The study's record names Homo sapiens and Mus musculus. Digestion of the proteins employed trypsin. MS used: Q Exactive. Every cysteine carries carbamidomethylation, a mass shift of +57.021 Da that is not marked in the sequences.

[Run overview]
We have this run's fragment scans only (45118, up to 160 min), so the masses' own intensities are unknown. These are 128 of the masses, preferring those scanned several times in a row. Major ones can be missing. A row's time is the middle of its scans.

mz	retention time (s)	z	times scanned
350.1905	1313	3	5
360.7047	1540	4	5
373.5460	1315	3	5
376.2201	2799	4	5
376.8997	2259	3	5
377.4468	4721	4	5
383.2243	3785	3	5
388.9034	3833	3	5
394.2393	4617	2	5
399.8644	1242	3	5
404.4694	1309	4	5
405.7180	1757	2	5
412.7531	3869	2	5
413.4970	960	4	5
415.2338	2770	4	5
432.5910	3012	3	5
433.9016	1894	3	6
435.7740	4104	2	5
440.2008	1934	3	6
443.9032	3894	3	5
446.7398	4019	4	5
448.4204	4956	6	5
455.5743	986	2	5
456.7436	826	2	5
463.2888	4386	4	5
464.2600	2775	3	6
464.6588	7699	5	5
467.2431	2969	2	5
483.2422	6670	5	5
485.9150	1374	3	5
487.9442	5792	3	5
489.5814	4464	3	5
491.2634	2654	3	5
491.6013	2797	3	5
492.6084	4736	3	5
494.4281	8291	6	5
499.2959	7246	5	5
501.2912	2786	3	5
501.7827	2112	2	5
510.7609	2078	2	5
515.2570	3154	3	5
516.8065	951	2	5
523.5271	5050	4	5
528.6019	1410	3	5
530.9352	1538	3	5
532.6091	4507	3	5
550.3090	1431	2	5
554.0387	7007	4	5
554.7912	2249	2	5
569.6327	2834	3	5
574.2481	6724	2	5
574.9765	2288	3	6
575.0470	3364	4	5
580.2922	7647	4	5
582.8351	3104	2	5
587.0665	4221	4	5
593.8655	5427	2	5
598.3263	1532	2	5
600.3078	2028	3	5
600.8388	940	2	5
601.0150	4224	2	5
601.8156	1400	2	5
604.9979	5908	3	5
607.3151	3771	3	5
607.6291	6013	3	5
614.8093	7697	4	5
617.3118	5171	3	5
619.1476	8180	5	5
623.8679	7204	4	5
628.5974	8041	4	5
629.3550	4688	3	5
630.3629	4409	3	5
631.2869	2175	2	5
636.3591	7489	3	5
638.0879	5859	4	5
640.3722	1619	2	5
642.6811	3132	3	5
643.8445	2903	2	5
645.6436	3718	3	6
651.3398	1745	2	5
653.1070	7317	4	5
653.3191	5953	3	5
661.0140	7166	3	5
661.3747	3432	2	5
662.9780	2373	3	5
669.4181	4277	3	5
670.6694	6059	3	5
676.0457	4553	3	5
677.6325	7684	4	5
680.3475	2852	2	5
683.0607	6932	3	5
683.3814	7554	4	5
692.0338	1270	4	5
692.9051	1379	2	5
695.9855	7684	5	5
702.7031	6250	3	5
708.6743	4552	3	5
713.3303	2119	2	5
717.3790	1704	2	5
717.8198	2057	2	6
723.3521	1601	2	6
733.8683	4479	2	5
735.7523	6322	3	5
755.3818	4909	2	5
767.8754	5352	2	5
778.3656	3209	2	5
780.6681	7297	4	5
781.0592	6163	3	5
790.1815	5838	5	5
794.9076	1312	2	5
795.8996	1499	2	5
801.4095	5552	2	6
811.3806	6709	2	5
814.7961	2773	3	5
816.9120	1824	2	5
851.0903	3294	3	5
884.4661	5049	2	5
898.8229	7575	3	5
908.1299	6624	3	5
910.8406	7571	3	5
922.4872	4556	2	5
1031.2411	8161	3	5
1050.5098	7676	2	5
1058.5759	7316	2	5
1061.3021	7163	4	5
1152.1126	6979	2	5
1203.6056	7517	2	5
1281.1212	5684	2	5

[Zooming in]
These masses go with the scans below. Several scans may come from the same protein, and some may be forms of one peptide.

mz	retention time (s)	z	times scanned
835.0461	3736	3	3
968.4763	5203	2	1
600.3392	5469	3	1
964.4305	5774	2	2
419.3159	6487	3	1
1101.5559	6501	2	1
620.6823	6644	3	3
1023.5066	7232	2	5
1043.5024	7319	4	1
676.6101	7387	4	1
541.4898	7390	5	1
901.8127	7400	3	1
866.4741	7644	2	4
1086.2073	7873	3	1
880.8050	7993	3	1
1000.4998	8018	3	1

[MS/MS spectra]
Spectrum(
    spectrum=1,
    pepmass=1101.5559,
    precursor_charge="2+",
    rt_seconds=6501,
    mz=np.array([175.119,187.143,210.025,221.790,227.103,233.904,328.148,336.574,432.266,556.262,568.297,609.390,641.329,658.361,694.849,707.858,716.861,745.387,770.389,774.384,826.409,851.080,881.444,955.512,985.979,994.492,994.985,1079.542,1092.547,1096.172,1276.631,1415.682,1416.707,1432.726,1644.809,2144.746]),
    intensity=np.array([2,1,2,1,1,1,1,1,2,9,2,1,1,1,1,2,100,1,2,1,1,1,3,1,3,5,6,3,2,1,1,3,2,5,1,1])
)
Fragment assignments: 175.119 (y1 +R) | 432.266 (y3 +TR) | 658.361 (y5 +PE) | 745.387 (y6 +S) | 568.297 (y9^2 +YNI) | 1432.726 (y12 +PAE) | 716.861 (y12^2) | 774.384 (y13^2 +D) | 881.444 (y15^2 +TL) | 994.492 (y17^2 +PE) | 770.389 (b7) | 641.329 (y5-NH3) | 955.512 (y8-NH3) | 1415.682 (y12-NH3) | 707.858 (y12-H2O^2) | 985.979 (y17-NH3^2) | 187.143 (a2) | 1092.547 (prec-H2O^2) | 227.103 (int. PE) | 328.148 (int. PET) | 556.262 (int. PETLD) | 994.985 (y17^2 isotope)
Ranked matches:
- TLPETLDPAEYNISPETRR (confidence 0.99)
From: NADH dehydrogenase [ubiquinone] 1 beta subcomplex subunit 4 (NDUFB4, O95168)

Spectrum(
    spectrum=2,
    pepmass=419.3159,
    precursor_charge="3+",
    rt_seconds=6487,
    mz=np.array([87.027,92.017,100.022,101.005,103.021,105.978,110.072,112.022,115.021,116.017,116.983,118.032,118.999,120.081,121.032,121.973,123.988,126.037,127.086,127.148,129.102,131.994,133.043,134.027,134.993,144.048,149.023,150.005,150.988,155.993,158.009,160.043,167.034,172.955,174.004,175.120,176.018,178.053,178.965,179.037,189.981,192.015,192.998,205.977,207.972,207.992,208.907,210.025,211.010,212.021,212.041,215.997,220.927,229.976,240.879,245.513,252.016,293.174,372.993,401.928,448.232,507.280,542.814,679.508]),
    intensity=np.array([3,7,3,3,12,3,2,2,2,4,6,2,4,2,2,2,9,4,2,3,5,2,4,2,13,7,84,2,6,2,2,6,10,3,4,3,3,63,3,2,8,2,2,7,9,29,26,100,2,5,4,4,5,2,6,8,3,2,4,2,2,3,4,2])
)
Fragment assignments: -
Ranked matches: no reliable match

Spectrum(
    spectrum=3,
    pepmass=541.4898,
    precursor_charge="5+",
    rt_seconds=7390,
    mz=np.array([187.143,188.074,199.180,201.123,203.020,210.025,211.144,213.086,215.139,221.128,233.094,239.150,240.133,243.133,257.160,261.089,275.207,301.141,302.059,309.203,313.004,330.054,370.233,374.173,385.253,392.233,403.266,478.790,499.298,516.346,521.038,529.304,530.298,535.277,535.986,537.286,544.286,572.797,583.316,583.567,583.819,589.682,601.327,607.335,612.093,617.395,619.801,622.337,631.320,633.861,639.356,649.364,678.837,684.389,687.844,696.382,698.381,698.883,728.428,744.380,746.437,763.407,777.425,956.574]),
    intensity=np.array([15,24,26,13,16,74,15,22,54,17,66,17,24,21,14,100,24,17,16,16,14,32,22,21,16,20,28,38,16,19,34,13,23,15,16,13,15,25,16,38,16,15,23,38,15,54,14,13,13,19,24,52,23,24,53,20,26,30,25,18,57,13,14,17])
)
Fragment assignments: 275.207 (y2 +KK) | 403.266 (y3 +Q) | 516.346 (y4 +I) | 617.395 (y5 +T) | 309.203 (y5^2) | 746.437 (y6 +E) | 956.574 (y8 +PL) | 478.790 (y8^2) | 777.425 (y19^3) | 261.089 (b2 +ME) | 374.173 (b3 +L) | 385.253 (y3-H2O) | 728.428 (y6-H2O) | 233.094 (a2)
Ranked matches:
- MELPDYRQWKIEGTPLETIQKK (confidence 0.90)
From: NADH dehydrogenase [ubiquinone] 1 beta subcomplex subunit 3 (NDUFB3, O43676)

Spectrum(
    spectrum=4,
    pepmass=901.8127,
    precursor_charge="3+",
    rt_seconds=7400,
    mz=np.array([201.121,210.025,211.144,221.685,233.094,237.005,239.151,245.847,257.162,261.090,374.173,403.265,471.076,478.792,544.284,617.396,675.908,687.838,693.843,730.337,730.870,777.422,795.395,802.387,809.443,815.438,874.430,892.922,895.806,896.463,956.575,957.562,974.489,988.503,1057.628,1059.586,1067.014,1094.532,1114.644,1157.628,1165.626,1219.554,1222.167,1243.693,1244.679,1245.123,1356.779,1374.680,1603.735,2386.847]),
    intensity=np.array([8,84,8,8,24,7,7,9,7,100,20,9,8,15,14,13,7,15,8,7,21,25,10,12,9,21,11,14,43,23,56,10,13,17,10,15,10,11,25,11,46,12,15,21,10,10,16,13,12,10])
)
The same neutral mass as scan 3, in a different charge state and at about the same time. Recurring here: that scan's b2, b3, y3, y5, y8, y8^2 and y19^3.
Fragment assignments: 403.265 (y3 +QKK) | 617.396 (y5 +TI) | 956.575 (y8 +PLE) | 478.792 (y8^2) | 1057.628 (y9 +T) | 1114.644 (y10 +G) | 1243.693 (y11 +E) | 1356.779 (y12 +I) | 1059.586 (y17^2) | 1165.626 (y19^2 +PD) | 777.422 (y19^3) | 1222.167 (y20^2 +L) | 261.090 (b2 +ME) | 374.173 (b3 +L) | 1219.554 (b9) | 730.870 (b11^2 +KI) | 795.395 (b12^2 +E) | 874.430 (b14^2 +GT) | 1094.532 (b18^2) | 233.094 (a2) | 895.806 (prec-H2O^3) | 211.144 (int. LP) | 257.162 (int. QK)
Ranked matches:
- MELPDYRQWKIEGTPLETIQKK (confidence 0.99)
From: NADH dehydrogenase [ubiquinone] 1 beta subcomplex subunit 3 (NDUFB3, O43676)

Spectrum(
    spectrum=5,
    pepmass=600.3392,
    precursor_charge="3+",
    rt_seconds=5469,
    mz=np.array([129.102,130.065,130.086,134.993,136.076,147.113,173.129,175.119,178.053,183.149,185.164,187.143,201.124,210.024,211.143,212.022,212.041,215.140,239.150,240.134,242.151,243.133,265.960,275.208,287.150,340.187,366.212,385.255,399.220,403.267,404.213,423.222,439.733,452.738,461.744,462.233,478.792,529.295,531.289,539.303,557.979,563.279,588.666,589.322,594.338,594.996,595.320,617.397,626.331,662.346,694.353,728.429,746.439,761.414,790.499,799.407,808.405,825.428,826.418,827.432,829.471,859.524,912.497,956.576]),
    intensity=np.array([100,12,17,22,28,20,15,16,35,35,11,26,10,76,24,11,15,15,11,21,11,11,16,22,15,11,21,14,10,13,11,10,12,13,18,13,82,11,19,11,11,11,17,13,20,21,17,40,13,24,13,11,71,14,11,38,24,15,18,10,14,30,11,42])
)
Against scan 3, this peptide measures about 904.42 Da lighter. Recurring here: scan 3's y2, y3, y5, y6, y8 and y8^2.
Fragment assignments: 147.113 (y1 +K) | 275.208 (y2 +K) | 403.267 (y3 +Q) | 617.397 (y5 +TI) | 746.439 (y6 +E) | 859.524 (y7 +L) | 956.576 (y8 +P) | 478.792 (y8^2) | 129.102 (y1-H2O) | 130.086 (y1-NH3) | 385.255 (y3-H2O) | 728.429 (y6-H2O) | 825.428 (b7-H2O) | 461.744 (b8-H2O^2) | 462.233 (b8-NH3^2) | 287.150 (a2) | 594.338 (prec-H2O^3) | 340.187 (int. PLE)
Ranked matches:
- QWKIEGTPLETIQKK (confidence 0.98)
From: NADH dehydrogenase [ubiquinone] 1 beta subcomplex subunit 3 (NDUFB3, O43676)

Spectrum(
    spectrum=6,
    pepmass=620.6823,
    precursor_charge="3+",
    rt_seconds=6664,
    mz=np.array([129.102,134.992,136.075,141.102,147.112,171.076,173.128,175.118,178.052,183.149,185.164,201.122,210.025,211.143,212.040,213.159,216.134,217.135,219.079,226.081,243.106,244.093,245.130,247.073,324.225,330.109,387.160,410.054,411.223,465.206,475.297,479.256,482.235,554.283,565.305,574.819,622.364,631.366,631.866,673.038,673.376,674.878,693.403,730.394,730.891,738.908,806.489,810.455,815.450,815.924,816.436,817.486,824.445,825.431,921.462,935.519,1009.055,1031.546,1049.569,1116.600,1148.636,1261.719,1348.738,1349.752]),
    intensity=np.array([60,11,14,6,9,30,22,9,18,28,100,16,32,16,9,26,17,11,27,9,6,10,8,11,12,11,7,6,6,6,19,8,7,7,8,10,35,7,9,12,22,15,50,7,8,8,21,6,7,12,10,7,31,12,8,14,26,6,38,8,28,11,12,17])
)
Fragment assignments: 147.112 (y1 +K) | 475.297 (y4 +TAR) | 622.364 (y5 +F) | 693.403 (y6 +A) | 806.489 (y7 +L) | 935.519 (y8 +E) | 1049.569 (y9 +N) | 1148.636 (y10 +V) | 574.819 (y10^2) | 1261.719 (y11 +L) | 631.366 (y11^2) | 1348.738 (y12 +S) | 674.878 (y12^2) | 738.908 (y13^2 +Q) | 824.445 (y15^2 +GN) | 213.159 (b2 +VI) | 129.102 (y1-H2O) | 1031.546 (y9-H2O) | 730.394 (y13-NH3^2) | 815.924 (y15-NH3^2) | 185.164 (a2) | 173.128 (int. SL-CO) | 201.122 (int. SL) | 226.081 (int. NE-H2O) | 243.106 (int. NQ) | 244.093 (int. NE) | 387.160 (int. GNQS) | 631.866 (y11^2 isotope) | 730.891 (y13-NH3^2 isotope) | 1349.752 (y12 isotope)
Ranked matches:
- VIGNQSLVNELAFTARK (confidence 0.99)
From: Delta(3,5)-Delta(2,4)-dienoyl-CoA isomerase, mitochondrial (ECH1, Q13011)

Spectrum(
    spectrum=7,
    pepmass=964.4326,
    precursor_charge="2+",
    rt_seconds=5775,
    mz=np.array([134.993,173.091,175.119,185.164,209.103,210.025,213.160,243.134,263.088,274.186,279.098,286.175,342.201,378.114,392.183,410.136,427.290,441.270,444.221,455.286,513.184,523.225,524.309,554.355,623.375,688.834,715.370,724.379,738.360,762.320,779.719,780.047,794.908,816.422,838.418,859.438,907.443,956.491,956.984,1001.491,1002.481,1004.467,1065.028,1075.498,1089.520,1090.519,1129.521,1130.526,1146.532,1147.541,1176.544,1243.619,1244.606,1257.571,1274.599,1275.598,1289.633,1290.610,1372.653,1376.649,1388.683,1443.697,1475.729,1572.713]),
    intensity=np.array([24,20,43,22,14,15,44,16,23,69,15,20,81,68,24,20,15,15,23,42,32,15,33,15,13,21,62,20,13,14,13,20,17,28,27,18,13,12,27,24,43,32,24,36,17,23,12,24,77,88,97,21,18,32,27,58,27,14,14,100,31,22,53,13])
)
Fragment assignments: 175.119 (y1 +R) | 274.186 (y2 +V) | 715.370 (y6) | 816.422 (y7 +T) | 1002.481 (y9 +GE) | 1089.520 (y10 +S) | 1146.532 (y11 +G) | 1274.599 (y12 +Q) | 263.088 (b2 +MM) | 378.114 (b3 +D) | 1257.571 (y12-NH3) | 392.183 (int. DYL) | 410.136 (int. MDY) | 1090.519 (y10 isotope) | 1147.541 (y11 isotope)
Ranked matches:
- MMDYLQGSGETPQTDVR (confidence 0.99)
From: Neutral alpha-glucosidase AB (GANAB, Q14697)

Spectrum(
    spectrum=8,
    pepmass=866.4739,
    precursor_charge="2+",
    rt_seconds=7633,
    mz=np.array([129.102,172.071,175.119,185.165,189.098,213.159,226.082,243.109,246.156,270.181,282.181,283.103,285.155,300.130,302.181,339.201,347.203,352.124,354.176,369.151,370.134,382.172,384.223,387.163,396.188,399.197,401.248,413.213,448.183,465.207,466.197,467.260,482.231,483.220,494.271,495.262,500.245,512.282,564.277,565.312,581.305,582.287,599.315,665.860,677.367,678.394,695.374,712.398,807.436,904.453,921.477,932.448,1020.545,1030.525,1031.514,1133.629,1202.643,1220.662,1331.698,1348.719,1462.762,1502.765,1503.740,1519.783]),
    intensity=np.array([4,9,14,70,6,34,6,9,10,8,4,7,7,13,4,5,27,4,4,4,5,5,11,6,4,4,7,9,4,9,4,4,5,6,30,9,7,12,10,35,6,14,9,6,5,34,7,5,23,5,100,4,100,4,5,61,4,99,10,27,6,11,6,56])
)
Against scan 6, the neutral mass is about 128.09 Da lighter. Recurring here: that scan's b2. Shifted by that mass: scan 6's y4 to 347.203 (y3 here), y5 to 494.271 (y4 here), y6 to 565.312 (y5 here), y7 to 678.394 (y6 here), y8 to 807.436 (y7 here).
Fragment assignments: 175.119 (y1 +R) | 246.156 (y2 +A) | 347.203 (y3 +T) | 494.271 (y4 +F) | 565.312 (y5 +A) | 678.394 (y6 +L) | 807.436 (y7 +E) | 921.477 (y8 +N) | 1020.545 (y9 +V) | 1133.629 (y10 +L) | 1220.662 (y11 +S) | 1348.719 (y12 +Q) | 1462.762 (y13 +N) | 1519.783 (y14 +G) | 213.159 (b2 +VI) | 270.181 (b3 +G) | 384.223 (b4 +N) | 512.282 (b5 +Q) | 599.315 (b6 +S) | 712.398 (b7 +L) | 904.453 (y8-NH3) | 1202.643 (y11-H2O) | 1331.698 (y12-NH3) | 665.860 (y12-H2O^2) | 1502.765 (y14-NH3) | 581.305 (b6-H2O) | 582.287 (b6-NH3) | 695.374 (b7-NH3) | 185.165 (a2) | 172.071 (int. GN) | 243.109 (int. NQ) | 285.155 (int. IGN) | 300.130 (int. GNQ) | 387.163 (int. GNQS) | 413.213 (int. IGNQ)
Ranked matches:
- VIGNQSLVNELAFTAR (confidence 0.99)
From: Delta(3,5)-Delta(2,4)-dienoyl-CoA isomerase, mitochondrial (ECH1, Q13011)

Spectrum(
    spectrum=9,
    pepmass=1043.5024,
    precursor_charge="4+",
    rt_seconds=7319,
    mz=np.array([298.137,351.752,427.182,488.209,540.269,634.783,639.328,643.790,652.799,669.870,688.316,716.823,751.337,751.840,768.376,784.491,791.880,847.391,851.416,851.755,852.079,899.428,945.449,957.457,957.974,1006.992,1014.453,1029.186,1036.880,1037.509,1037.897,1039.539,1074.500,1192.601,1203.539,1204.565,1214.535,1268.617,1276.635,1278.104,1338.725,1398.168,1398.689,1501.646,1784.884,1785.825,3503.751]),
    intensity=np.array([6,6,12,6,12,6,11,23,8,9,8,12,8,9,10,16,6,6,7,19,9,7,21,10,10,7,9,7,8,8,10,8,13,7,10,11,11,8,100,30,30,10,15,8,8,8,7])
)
Fragment assignments: -
Ranked matches: none found

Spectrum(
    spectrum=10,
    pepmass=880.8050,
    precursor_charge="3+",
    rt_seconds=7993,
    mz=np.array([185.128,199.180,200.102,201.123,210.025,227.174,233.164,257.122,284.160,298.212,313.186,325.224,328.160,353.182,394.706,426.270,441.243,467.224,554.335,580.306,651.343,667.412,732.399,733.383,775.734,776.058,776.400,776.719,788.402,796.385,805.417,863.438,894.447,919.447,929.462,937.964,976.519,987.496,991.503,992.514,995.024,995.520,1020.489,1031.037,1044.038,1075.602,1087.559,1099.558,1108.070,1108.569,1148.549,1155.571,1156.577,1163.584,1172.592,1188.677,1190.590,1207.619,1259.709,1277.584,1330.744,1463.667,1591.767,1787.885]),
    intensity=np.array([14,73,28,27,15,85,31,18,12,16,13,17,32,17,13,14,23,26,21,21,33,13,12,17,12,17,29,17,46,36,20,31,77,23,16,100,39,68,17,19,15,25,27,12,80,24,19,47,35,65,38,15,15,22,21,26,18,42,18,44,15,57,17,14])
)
Fragment assignments: 467.224 (y3 +YER) | 580.306 (y4 +I) | 651.343 (y5 +A) | 788.402 (y6 +H) | 394.706 (y6^2) | 919.447 (y7 +M) | 1020.489 (y8 +T) | 1148.549 (y9 +Q) | 1277.584 (y10 +E) | 1463.667 (y11 +W) | 1591.767 (y12 +K) | 796.385 (y12^2) | 1787.885 (y14 +PV) | 894.447 (y14^2) | 937.964 (y15^2 +S) | 987.496 (y16^2 +V) | 1044.038 (y17^2 +L) | 1108.070 (y18^2 +Q) | 1207.619 (y20^2 +AQ) | 805.417 (y20^3) | 227.174 (b2 +LL) | 298.212 (b3 +A) | 426.270 (b4 +Q) | 667.412 (b6 +QL) | 995.520 (b17^2) | 1099.558 (y18-NH3^2) | 1163.584 (y19-NH3^2) | 199.180 (a2) | 185.128 (int. LA) | 200.102 (int. AQ) | 257.122 (int. QQ) | 284.160 (int. VSP) | 313.186 (int. LAQ) | 325.224 (int. PVK) | 328.160 (int. AQQ) | 441.243 (int. LAQQ) | 1108.569 (y18^2 isotope)
Ranked matches:
- LLAQQLVSPVKWEQTMHAIYER (confidence 0.99)
From: Malonyl-CoA-acyl carrier protein transacylase, mitochondrial (MCAT, Q8IVS2)

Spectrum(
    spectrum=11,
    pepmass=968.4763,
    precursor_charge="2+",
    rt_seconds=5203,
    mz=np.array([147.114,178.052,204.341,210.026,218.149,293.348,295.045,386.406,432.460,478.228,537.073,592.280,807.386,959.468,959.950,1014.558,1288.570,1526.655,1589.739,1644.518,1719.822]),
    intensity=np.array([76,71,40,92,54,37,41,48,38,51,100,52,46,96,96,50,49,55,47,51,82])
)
Fragment assignments: 147.114 (y1 +K) | 218.149 (y2 +A) | 478.228 (y4 +ME) | 592.280 (y5 +N) | 1014.558 (b10) | 1589.739 (b15) | 959.468 (prec-H2O^2) | 959.950 (prec-NH3^2)
Ranked matches:
- GTAERTLATLSENNMEAK (confidence 0.90)
From: Large ribosomal subunit protein mL46 (MRPL46, Q9H2W6)

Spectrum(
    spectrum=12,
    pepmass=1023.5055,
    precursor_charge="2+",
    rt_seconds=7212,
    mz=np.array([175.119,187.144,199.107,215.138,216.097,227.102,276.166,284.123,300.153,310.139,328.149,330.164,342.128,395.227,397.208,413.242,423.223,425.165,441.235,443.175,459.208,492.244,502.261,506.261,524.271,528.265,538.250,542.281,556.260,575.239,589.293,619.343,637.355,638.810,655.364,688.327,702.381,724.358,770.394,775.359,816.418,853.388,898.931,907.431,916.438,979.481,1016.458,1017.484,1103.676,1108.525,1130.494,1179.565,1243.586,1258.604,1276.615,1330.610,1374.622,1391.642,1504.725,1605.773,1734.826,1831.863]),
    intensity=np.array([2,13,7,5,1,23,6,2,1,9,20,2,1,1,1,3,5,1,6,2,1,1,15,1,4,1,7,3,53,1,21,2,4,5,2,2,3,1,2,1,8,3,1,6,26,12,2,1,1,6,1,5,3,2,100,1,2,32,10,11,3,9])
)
Compared with scan 1, this peptide measures about 156.10 Da lighter. The peaks in common include scan 1's b7 and y1. Moved by the same mass, divided by the ion's charge: scan 1's y3 to 276.166 (y2 here), y5 to 502.261 (y4 here), y6 to 589.293 (y5 here), y12 to 1276.615 (y11 here), y12^2 to 638.810 (y11^2 here).
Fragment assignments: 175.119 (y1 +R) | 276.166 (y2 +T) | 502.261 (y4 +PE) | 589.293 (y5 +S) | 702.381 (y6 +I) | 816.418 (y7 +N) | 979.481 (y8 +Y) | 1108.525 (y9 +E) | 1179.565 (y10 +A) | 1276.615 (y11 +P) | 638.810 (y11^2) | 1391.642 (y12 +D) | 1504.725 (y13 +L) | 1605.773 (y14 +T) | 1734.826 (y15 +E) | 1831.863 (y16 +P) | 916.438 (y16^2) | 215.138 (b2 +TL) | 441.235 (b4 +PE) | 542.281 (b5 +T) | 655.364 (b6 +L) | 770.394 (b7 +D) | 1258.604 (y11-H2O) | 1374.622 (y12-NH3) | 907.431 (y16-H2O^2) | 423.223 (b4-H2O) | 524.271 (b5-H2O) | 637.355 (b6-H2O) | 187.144 (a2) | 413.242 (a4) | 199.107 (int. PE-CO) | 227.102 (int. PE) | 284.123 (int. DPA) | 310.139 (int. PET-H2O) | 328.149 (int. PET) | 330.164 (int. TLD) | 397.208 (int. LDPA) | 459.208 (int. ETLD) | 556.260 (int. PETLD) | 688.327 (int. PAEYNI)
Ranked matches:
- TLPETLDPAEYNISPETR (confidence 0.99)
From: NADH dehydrogenase [ubiquinone] 1 beta subcomplex subunit 4 (NDUFB4, O95168)

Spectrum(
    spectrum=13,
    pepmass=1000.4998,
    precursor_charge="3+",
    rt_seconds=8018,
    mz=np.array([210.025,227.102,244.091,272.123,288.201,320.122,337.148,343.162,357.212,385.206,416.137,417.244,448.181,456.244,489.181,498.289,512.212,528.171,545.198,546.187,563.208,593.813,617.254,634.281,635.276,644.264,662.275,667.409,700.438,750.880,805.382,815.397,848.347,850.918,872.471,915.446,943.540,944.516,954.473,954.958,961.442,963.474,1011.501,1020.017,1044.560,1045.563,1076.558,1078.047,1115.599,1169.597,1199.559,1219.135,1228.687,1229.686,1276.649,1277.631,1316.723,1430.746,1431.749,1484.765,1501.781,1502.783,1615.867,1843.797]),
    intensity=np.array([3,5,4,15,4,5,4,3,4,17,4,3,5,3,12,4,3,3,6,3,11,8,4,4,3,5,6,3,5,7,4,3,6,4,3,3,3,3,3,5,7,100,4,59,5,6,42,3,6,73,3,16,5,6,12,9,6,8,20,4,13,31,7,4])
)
Fragment assignments: 593.813 (y11^2) | 750.880 (y13^2 +WQ) | 815.397 (y14^2 +E) | 850.918 (y15^2 +A) | 963.474 (y17^2 +PQ) | 1020.017 (y18^2 +L) | 1076.558 (y19^2 +I) | 1169.597 (y20^2 +W) | 1219.135 (y21^2 +V) | 1276.649 (y22^2 +D) | 320.122 (b3 +FGD) | 448.181 (b4 +Q) | 563.208 (b5 +D) | 662.275 (b6 +V) | 848.347 (b7 +W) | 961.442 (b8 +I) | 954.473 (y17-H2O^2) | 954.958 (y17-NH3^2) | 1011.501 (y18-NH3^2) | 545.198 (b5-H2O) | 546.187 (b5-NH3) | 644.264 (b6-H2O) | 634.281 (a6) | 244.091 (int. DQ) | 343.162 (int. QDV) | 416.137 (int. GDQD)
Ranked matches:
- FGDQDVWILPQAEWQPGETLRGTAER (confidence 0.90)
From: Large ribosomal subunit protein mL46 (MRPL46, Q9H2W6)

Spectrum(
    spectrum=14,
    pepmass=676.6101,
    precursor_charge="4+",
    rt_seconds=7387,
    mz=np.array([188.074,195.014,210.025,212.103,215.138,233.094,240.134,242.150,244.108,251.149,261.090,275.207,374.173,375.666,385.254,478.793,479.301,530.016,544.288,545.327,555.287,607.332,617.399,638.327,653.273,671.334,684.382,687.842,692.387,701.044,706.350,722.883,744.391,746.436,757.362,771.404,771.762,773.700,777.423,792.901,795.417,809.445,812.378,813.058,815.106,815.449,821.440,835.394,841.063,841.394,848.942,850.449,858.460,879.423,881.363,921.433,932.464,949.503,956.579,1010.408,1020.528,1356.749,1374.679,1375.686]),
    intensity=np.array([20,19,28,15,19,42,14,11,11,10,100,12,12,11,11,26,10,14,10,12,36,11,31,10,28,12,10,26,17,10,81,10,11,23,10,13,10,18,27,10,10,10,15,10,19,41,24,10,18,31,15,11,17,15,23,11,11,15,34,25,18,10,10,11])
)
The same neutral mass as scan 3, at another charge and at about the same time. Recurring here: scan 3's b2, b3, y2, y5, y6, y8, y8^2 and y19^3.
Fragment assignments: 275.207 (y2 +KK) | 617.399 (y5 +TIQ) | 746.436 (y6 +E) | 956.579 (y8 +PL) | 478.793 (y8^2) | 1356.749 (y12) | 777.423 (y19^3) | 815.106 (y20^3 +L) | 261.090 (b2 +ME) | 374.173 (b3 +L) | 385.254 (y3-H2O) | 233.094 (a2)
Ranked matches:
- MELPDYRQWKIEGTPLETIQKK (confidence 0.90)
From: NADH dehydrogenase [ubiquinone] 1 beta subcomplex subunit 3 (NDUFB3, O43676)
Probably co-isolated: DRYMSPMEAQEFGILDK (3+, m/z 677.32): 545.327 (y5) | 653.273 (b5) | 821.440 (y7) | 881.363 (b7) | 949.503 (y8) | 1010.408 (b8) | 1020.528 (y9)

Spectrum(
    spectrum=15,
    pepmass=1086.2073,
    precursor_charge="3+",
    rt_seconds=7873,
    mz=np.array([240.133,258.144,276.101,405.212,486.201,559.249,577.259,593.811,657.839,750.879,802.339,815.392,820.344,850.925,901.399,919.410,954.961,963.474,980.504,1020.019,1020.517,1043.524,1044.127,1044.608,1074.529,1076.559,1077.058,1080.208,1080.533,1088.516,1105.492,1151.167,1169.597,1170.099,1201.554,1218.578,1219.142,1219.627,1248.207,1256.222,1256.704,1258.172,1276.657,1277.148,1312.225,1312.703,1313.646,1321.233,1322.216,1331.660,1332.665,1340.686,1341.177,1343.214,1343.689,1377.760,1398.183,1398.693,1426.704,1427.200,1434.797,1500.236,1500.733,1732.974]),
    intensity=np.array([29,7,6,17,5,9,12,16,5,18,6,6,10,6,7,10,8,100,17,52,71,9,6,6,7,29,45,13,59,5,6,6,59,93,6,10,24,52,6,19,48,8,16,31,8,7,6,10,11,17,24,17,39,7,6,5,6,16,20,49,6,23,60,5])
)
Relative to scan 13, the neutral mass is about 257.12 Da heavier. The peaks in common include scan 13's y14^2, y15^2, y17^2, y18^2, y19^2, y20^2, y21^2 and y22^2. Shifted by that mass: that scan's b3 to 577.259 (b5 here), b5 to 820.344 (b7 here), b6 to 919.410 (b8 here), b7 to 1105.492 (b9 here), b8 to 1218.578 (b10 here).
Fragment assignments: 593.811 (y11^2) | 657.839 (y12^2 +Q) | 1500.733 (y13 +W) | 750.879 (y13^2) | 815.392 (y14^2 +E) | 850.925 (y15^2 +A) | 963.474 (y17^2 +PQ) | 1020.019 (y18^2 +L) | 1076.559 (y19^2 +I) | 1169.597 (y20^2 +W) | 1219.142 (y21^2 +V) | 1276.657 (y22^2 +D) | 1340.686 (y23^2 +Q) | 1398.183 (y24^2 +D) | 1426.704 (y25^2 +G) | 1500.236 (y26^2 +F) | 258.144 (b2 +EK) | 405.212 (b3 +F) | 577.259 (b5 +GD) | 820.344 (b7 +QD) | 919.410 (b8 +V) | 1105.492 (b9 +W) | 1218.578 (b10 +I) | 1331.660 (b11 +L) | 954.961 (y17-NH3^2) | 240.133 (b2-H2O) | 559.249 (b5-H2O) | 802.339 (b7-H2O) | 901.399 (b8-H2O) | 1201.554 (b10-NH3) | 1313.646 (b11-H2O) | 1080.208 (prec-H2O^3) | 1080.533 (prec-NH3^3) | 1020.517 (y18^2 isotope) | 1077.058 (y19^2 isotope) | 1170.099 (y20^2 isotope) | 1277.148 (y22^2 isotope) | 1332.665 (b11 isotope) | 1341.177 (y23^2 isotope) | 1398.693 (y24^2 isotope) | 1427.200 (y25^2 isotope)
Ranked matches:
- EKFGDQDVWILPQAEWQPGETLRGTAER (confidence 0.99)
From: Large ribosomal subunit protein mL46 (MRPL46, Q9H2W6)

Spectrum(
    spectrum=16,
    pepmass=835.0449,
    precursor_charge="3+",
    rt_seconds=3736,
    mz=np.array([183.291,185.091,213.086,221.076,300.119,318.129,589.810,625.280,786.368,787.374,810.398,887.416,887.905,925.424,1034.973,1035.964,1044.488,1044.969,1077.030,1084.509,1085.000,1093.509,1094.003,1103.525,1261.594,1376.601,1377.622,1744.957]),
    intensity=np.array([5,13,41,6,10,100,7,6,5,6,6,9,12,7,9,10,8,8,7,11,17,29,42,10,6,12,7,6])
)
Fragment assignments: 221.076 (y2 +DS) | 318.129 (y3 +P) | 786.368 (b6) | 1103.525 (b9 +SVM) | 1261.594 (b11 +SA) | 1376.601 (b12 +N[Deamidated]) | 887.416 (b16^2) | 1093.509 (b20^2) | 300.119 (y3-H2O) | 1034.973 (b19-H2O^2) | 1084.509 (b20-H2O^2) | 1085.000 (b20-NH3^2) | 185.091 (int. PD-CO) | 213.086 (int. PD) | 625.280 (int. PDPDTV) | 1094.003 (b20^2 isotope)
Ranked matches:
- EQREKDSVMSAN[Deamidated]GKPDPDTVPDS (confidence 0.80)
From: Large ribosomal subunit protein uL10m (MRPL10, Q7Z7H8), if the peptide is right

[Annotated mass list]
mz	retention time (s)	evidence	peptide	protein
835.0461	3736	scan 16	EQREKDSVMSAN[Deamidated]GKPDPDTVPDS (uncertain)	MRPL10, if the peptide is right
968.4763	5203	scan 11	GTAERTLATLSENNMEAK	MRPL46
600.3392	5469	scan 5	QWKIEGTPLETIQKK	NDUFB3
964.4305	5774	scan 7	MMDYLQGSGETPQTDVR	GANAB
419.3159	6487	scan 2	unassigned	-
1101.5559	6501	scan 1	TLPETLDPAEYNISPETRR	NDUFB4
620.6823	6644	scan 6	VIGNQSLVNELAFTARK	ECH1
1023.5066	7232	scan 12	TLPETLDPAEYNISPETR	NDUFB4
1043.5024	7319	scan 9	unassigned	-
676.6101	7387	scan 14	MELPDYRQWKIEGTPLETIQKK	NDUFB3
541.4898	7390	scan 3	MELPDYRQWKIEGTPLETIQKK	NDUFB3
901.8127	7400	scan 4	MELPDYRQWKIEGTPLETIQKK	NDUFB3
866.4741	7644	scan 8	VIGNQSLVNELAFTAR	ECH1
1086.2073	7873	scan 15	EKFGDQDVWILPQAEWQPGETLRGTAER	MRPL46
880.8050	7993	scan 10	LLAQQLVSPVKWEQTMHAIYER	MCAT
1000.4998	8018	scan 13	FGDQDVWILPQAEWQPGETLRGTAER	MRPL46

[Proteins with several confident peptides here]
- Scans 1 and 12: 2 peptides of NADH dehydrogenase [ubiquinone] 1 beta subcomplex subunit 4 (NDUFB4, O95168). These scans cover residues 13-31 of its 129 residues.
- Scans 3, 4, 5 and 14: 2 peptides of NADH dehydrogenase [ubiquinone] 1 beta subcomplex subunit 3 (NDUFB3, O43676). These scans cover residues 14-35 of its 98 residues.
- Scans 6 and 8: 2 peptides of Delta(3,5)-Delta(2,4)-dienoyl-CoA isomerase, mitochondrial (ECH1, Q13011). These scans cover residues 215-231 of its 328 residues.
- Scans 11, 13 and 15: 3 peptides of Large ribosomal subunit protein mL46 (MRPL46, Q9H2W6). These scans cover residues 163-203 of its 279 residues.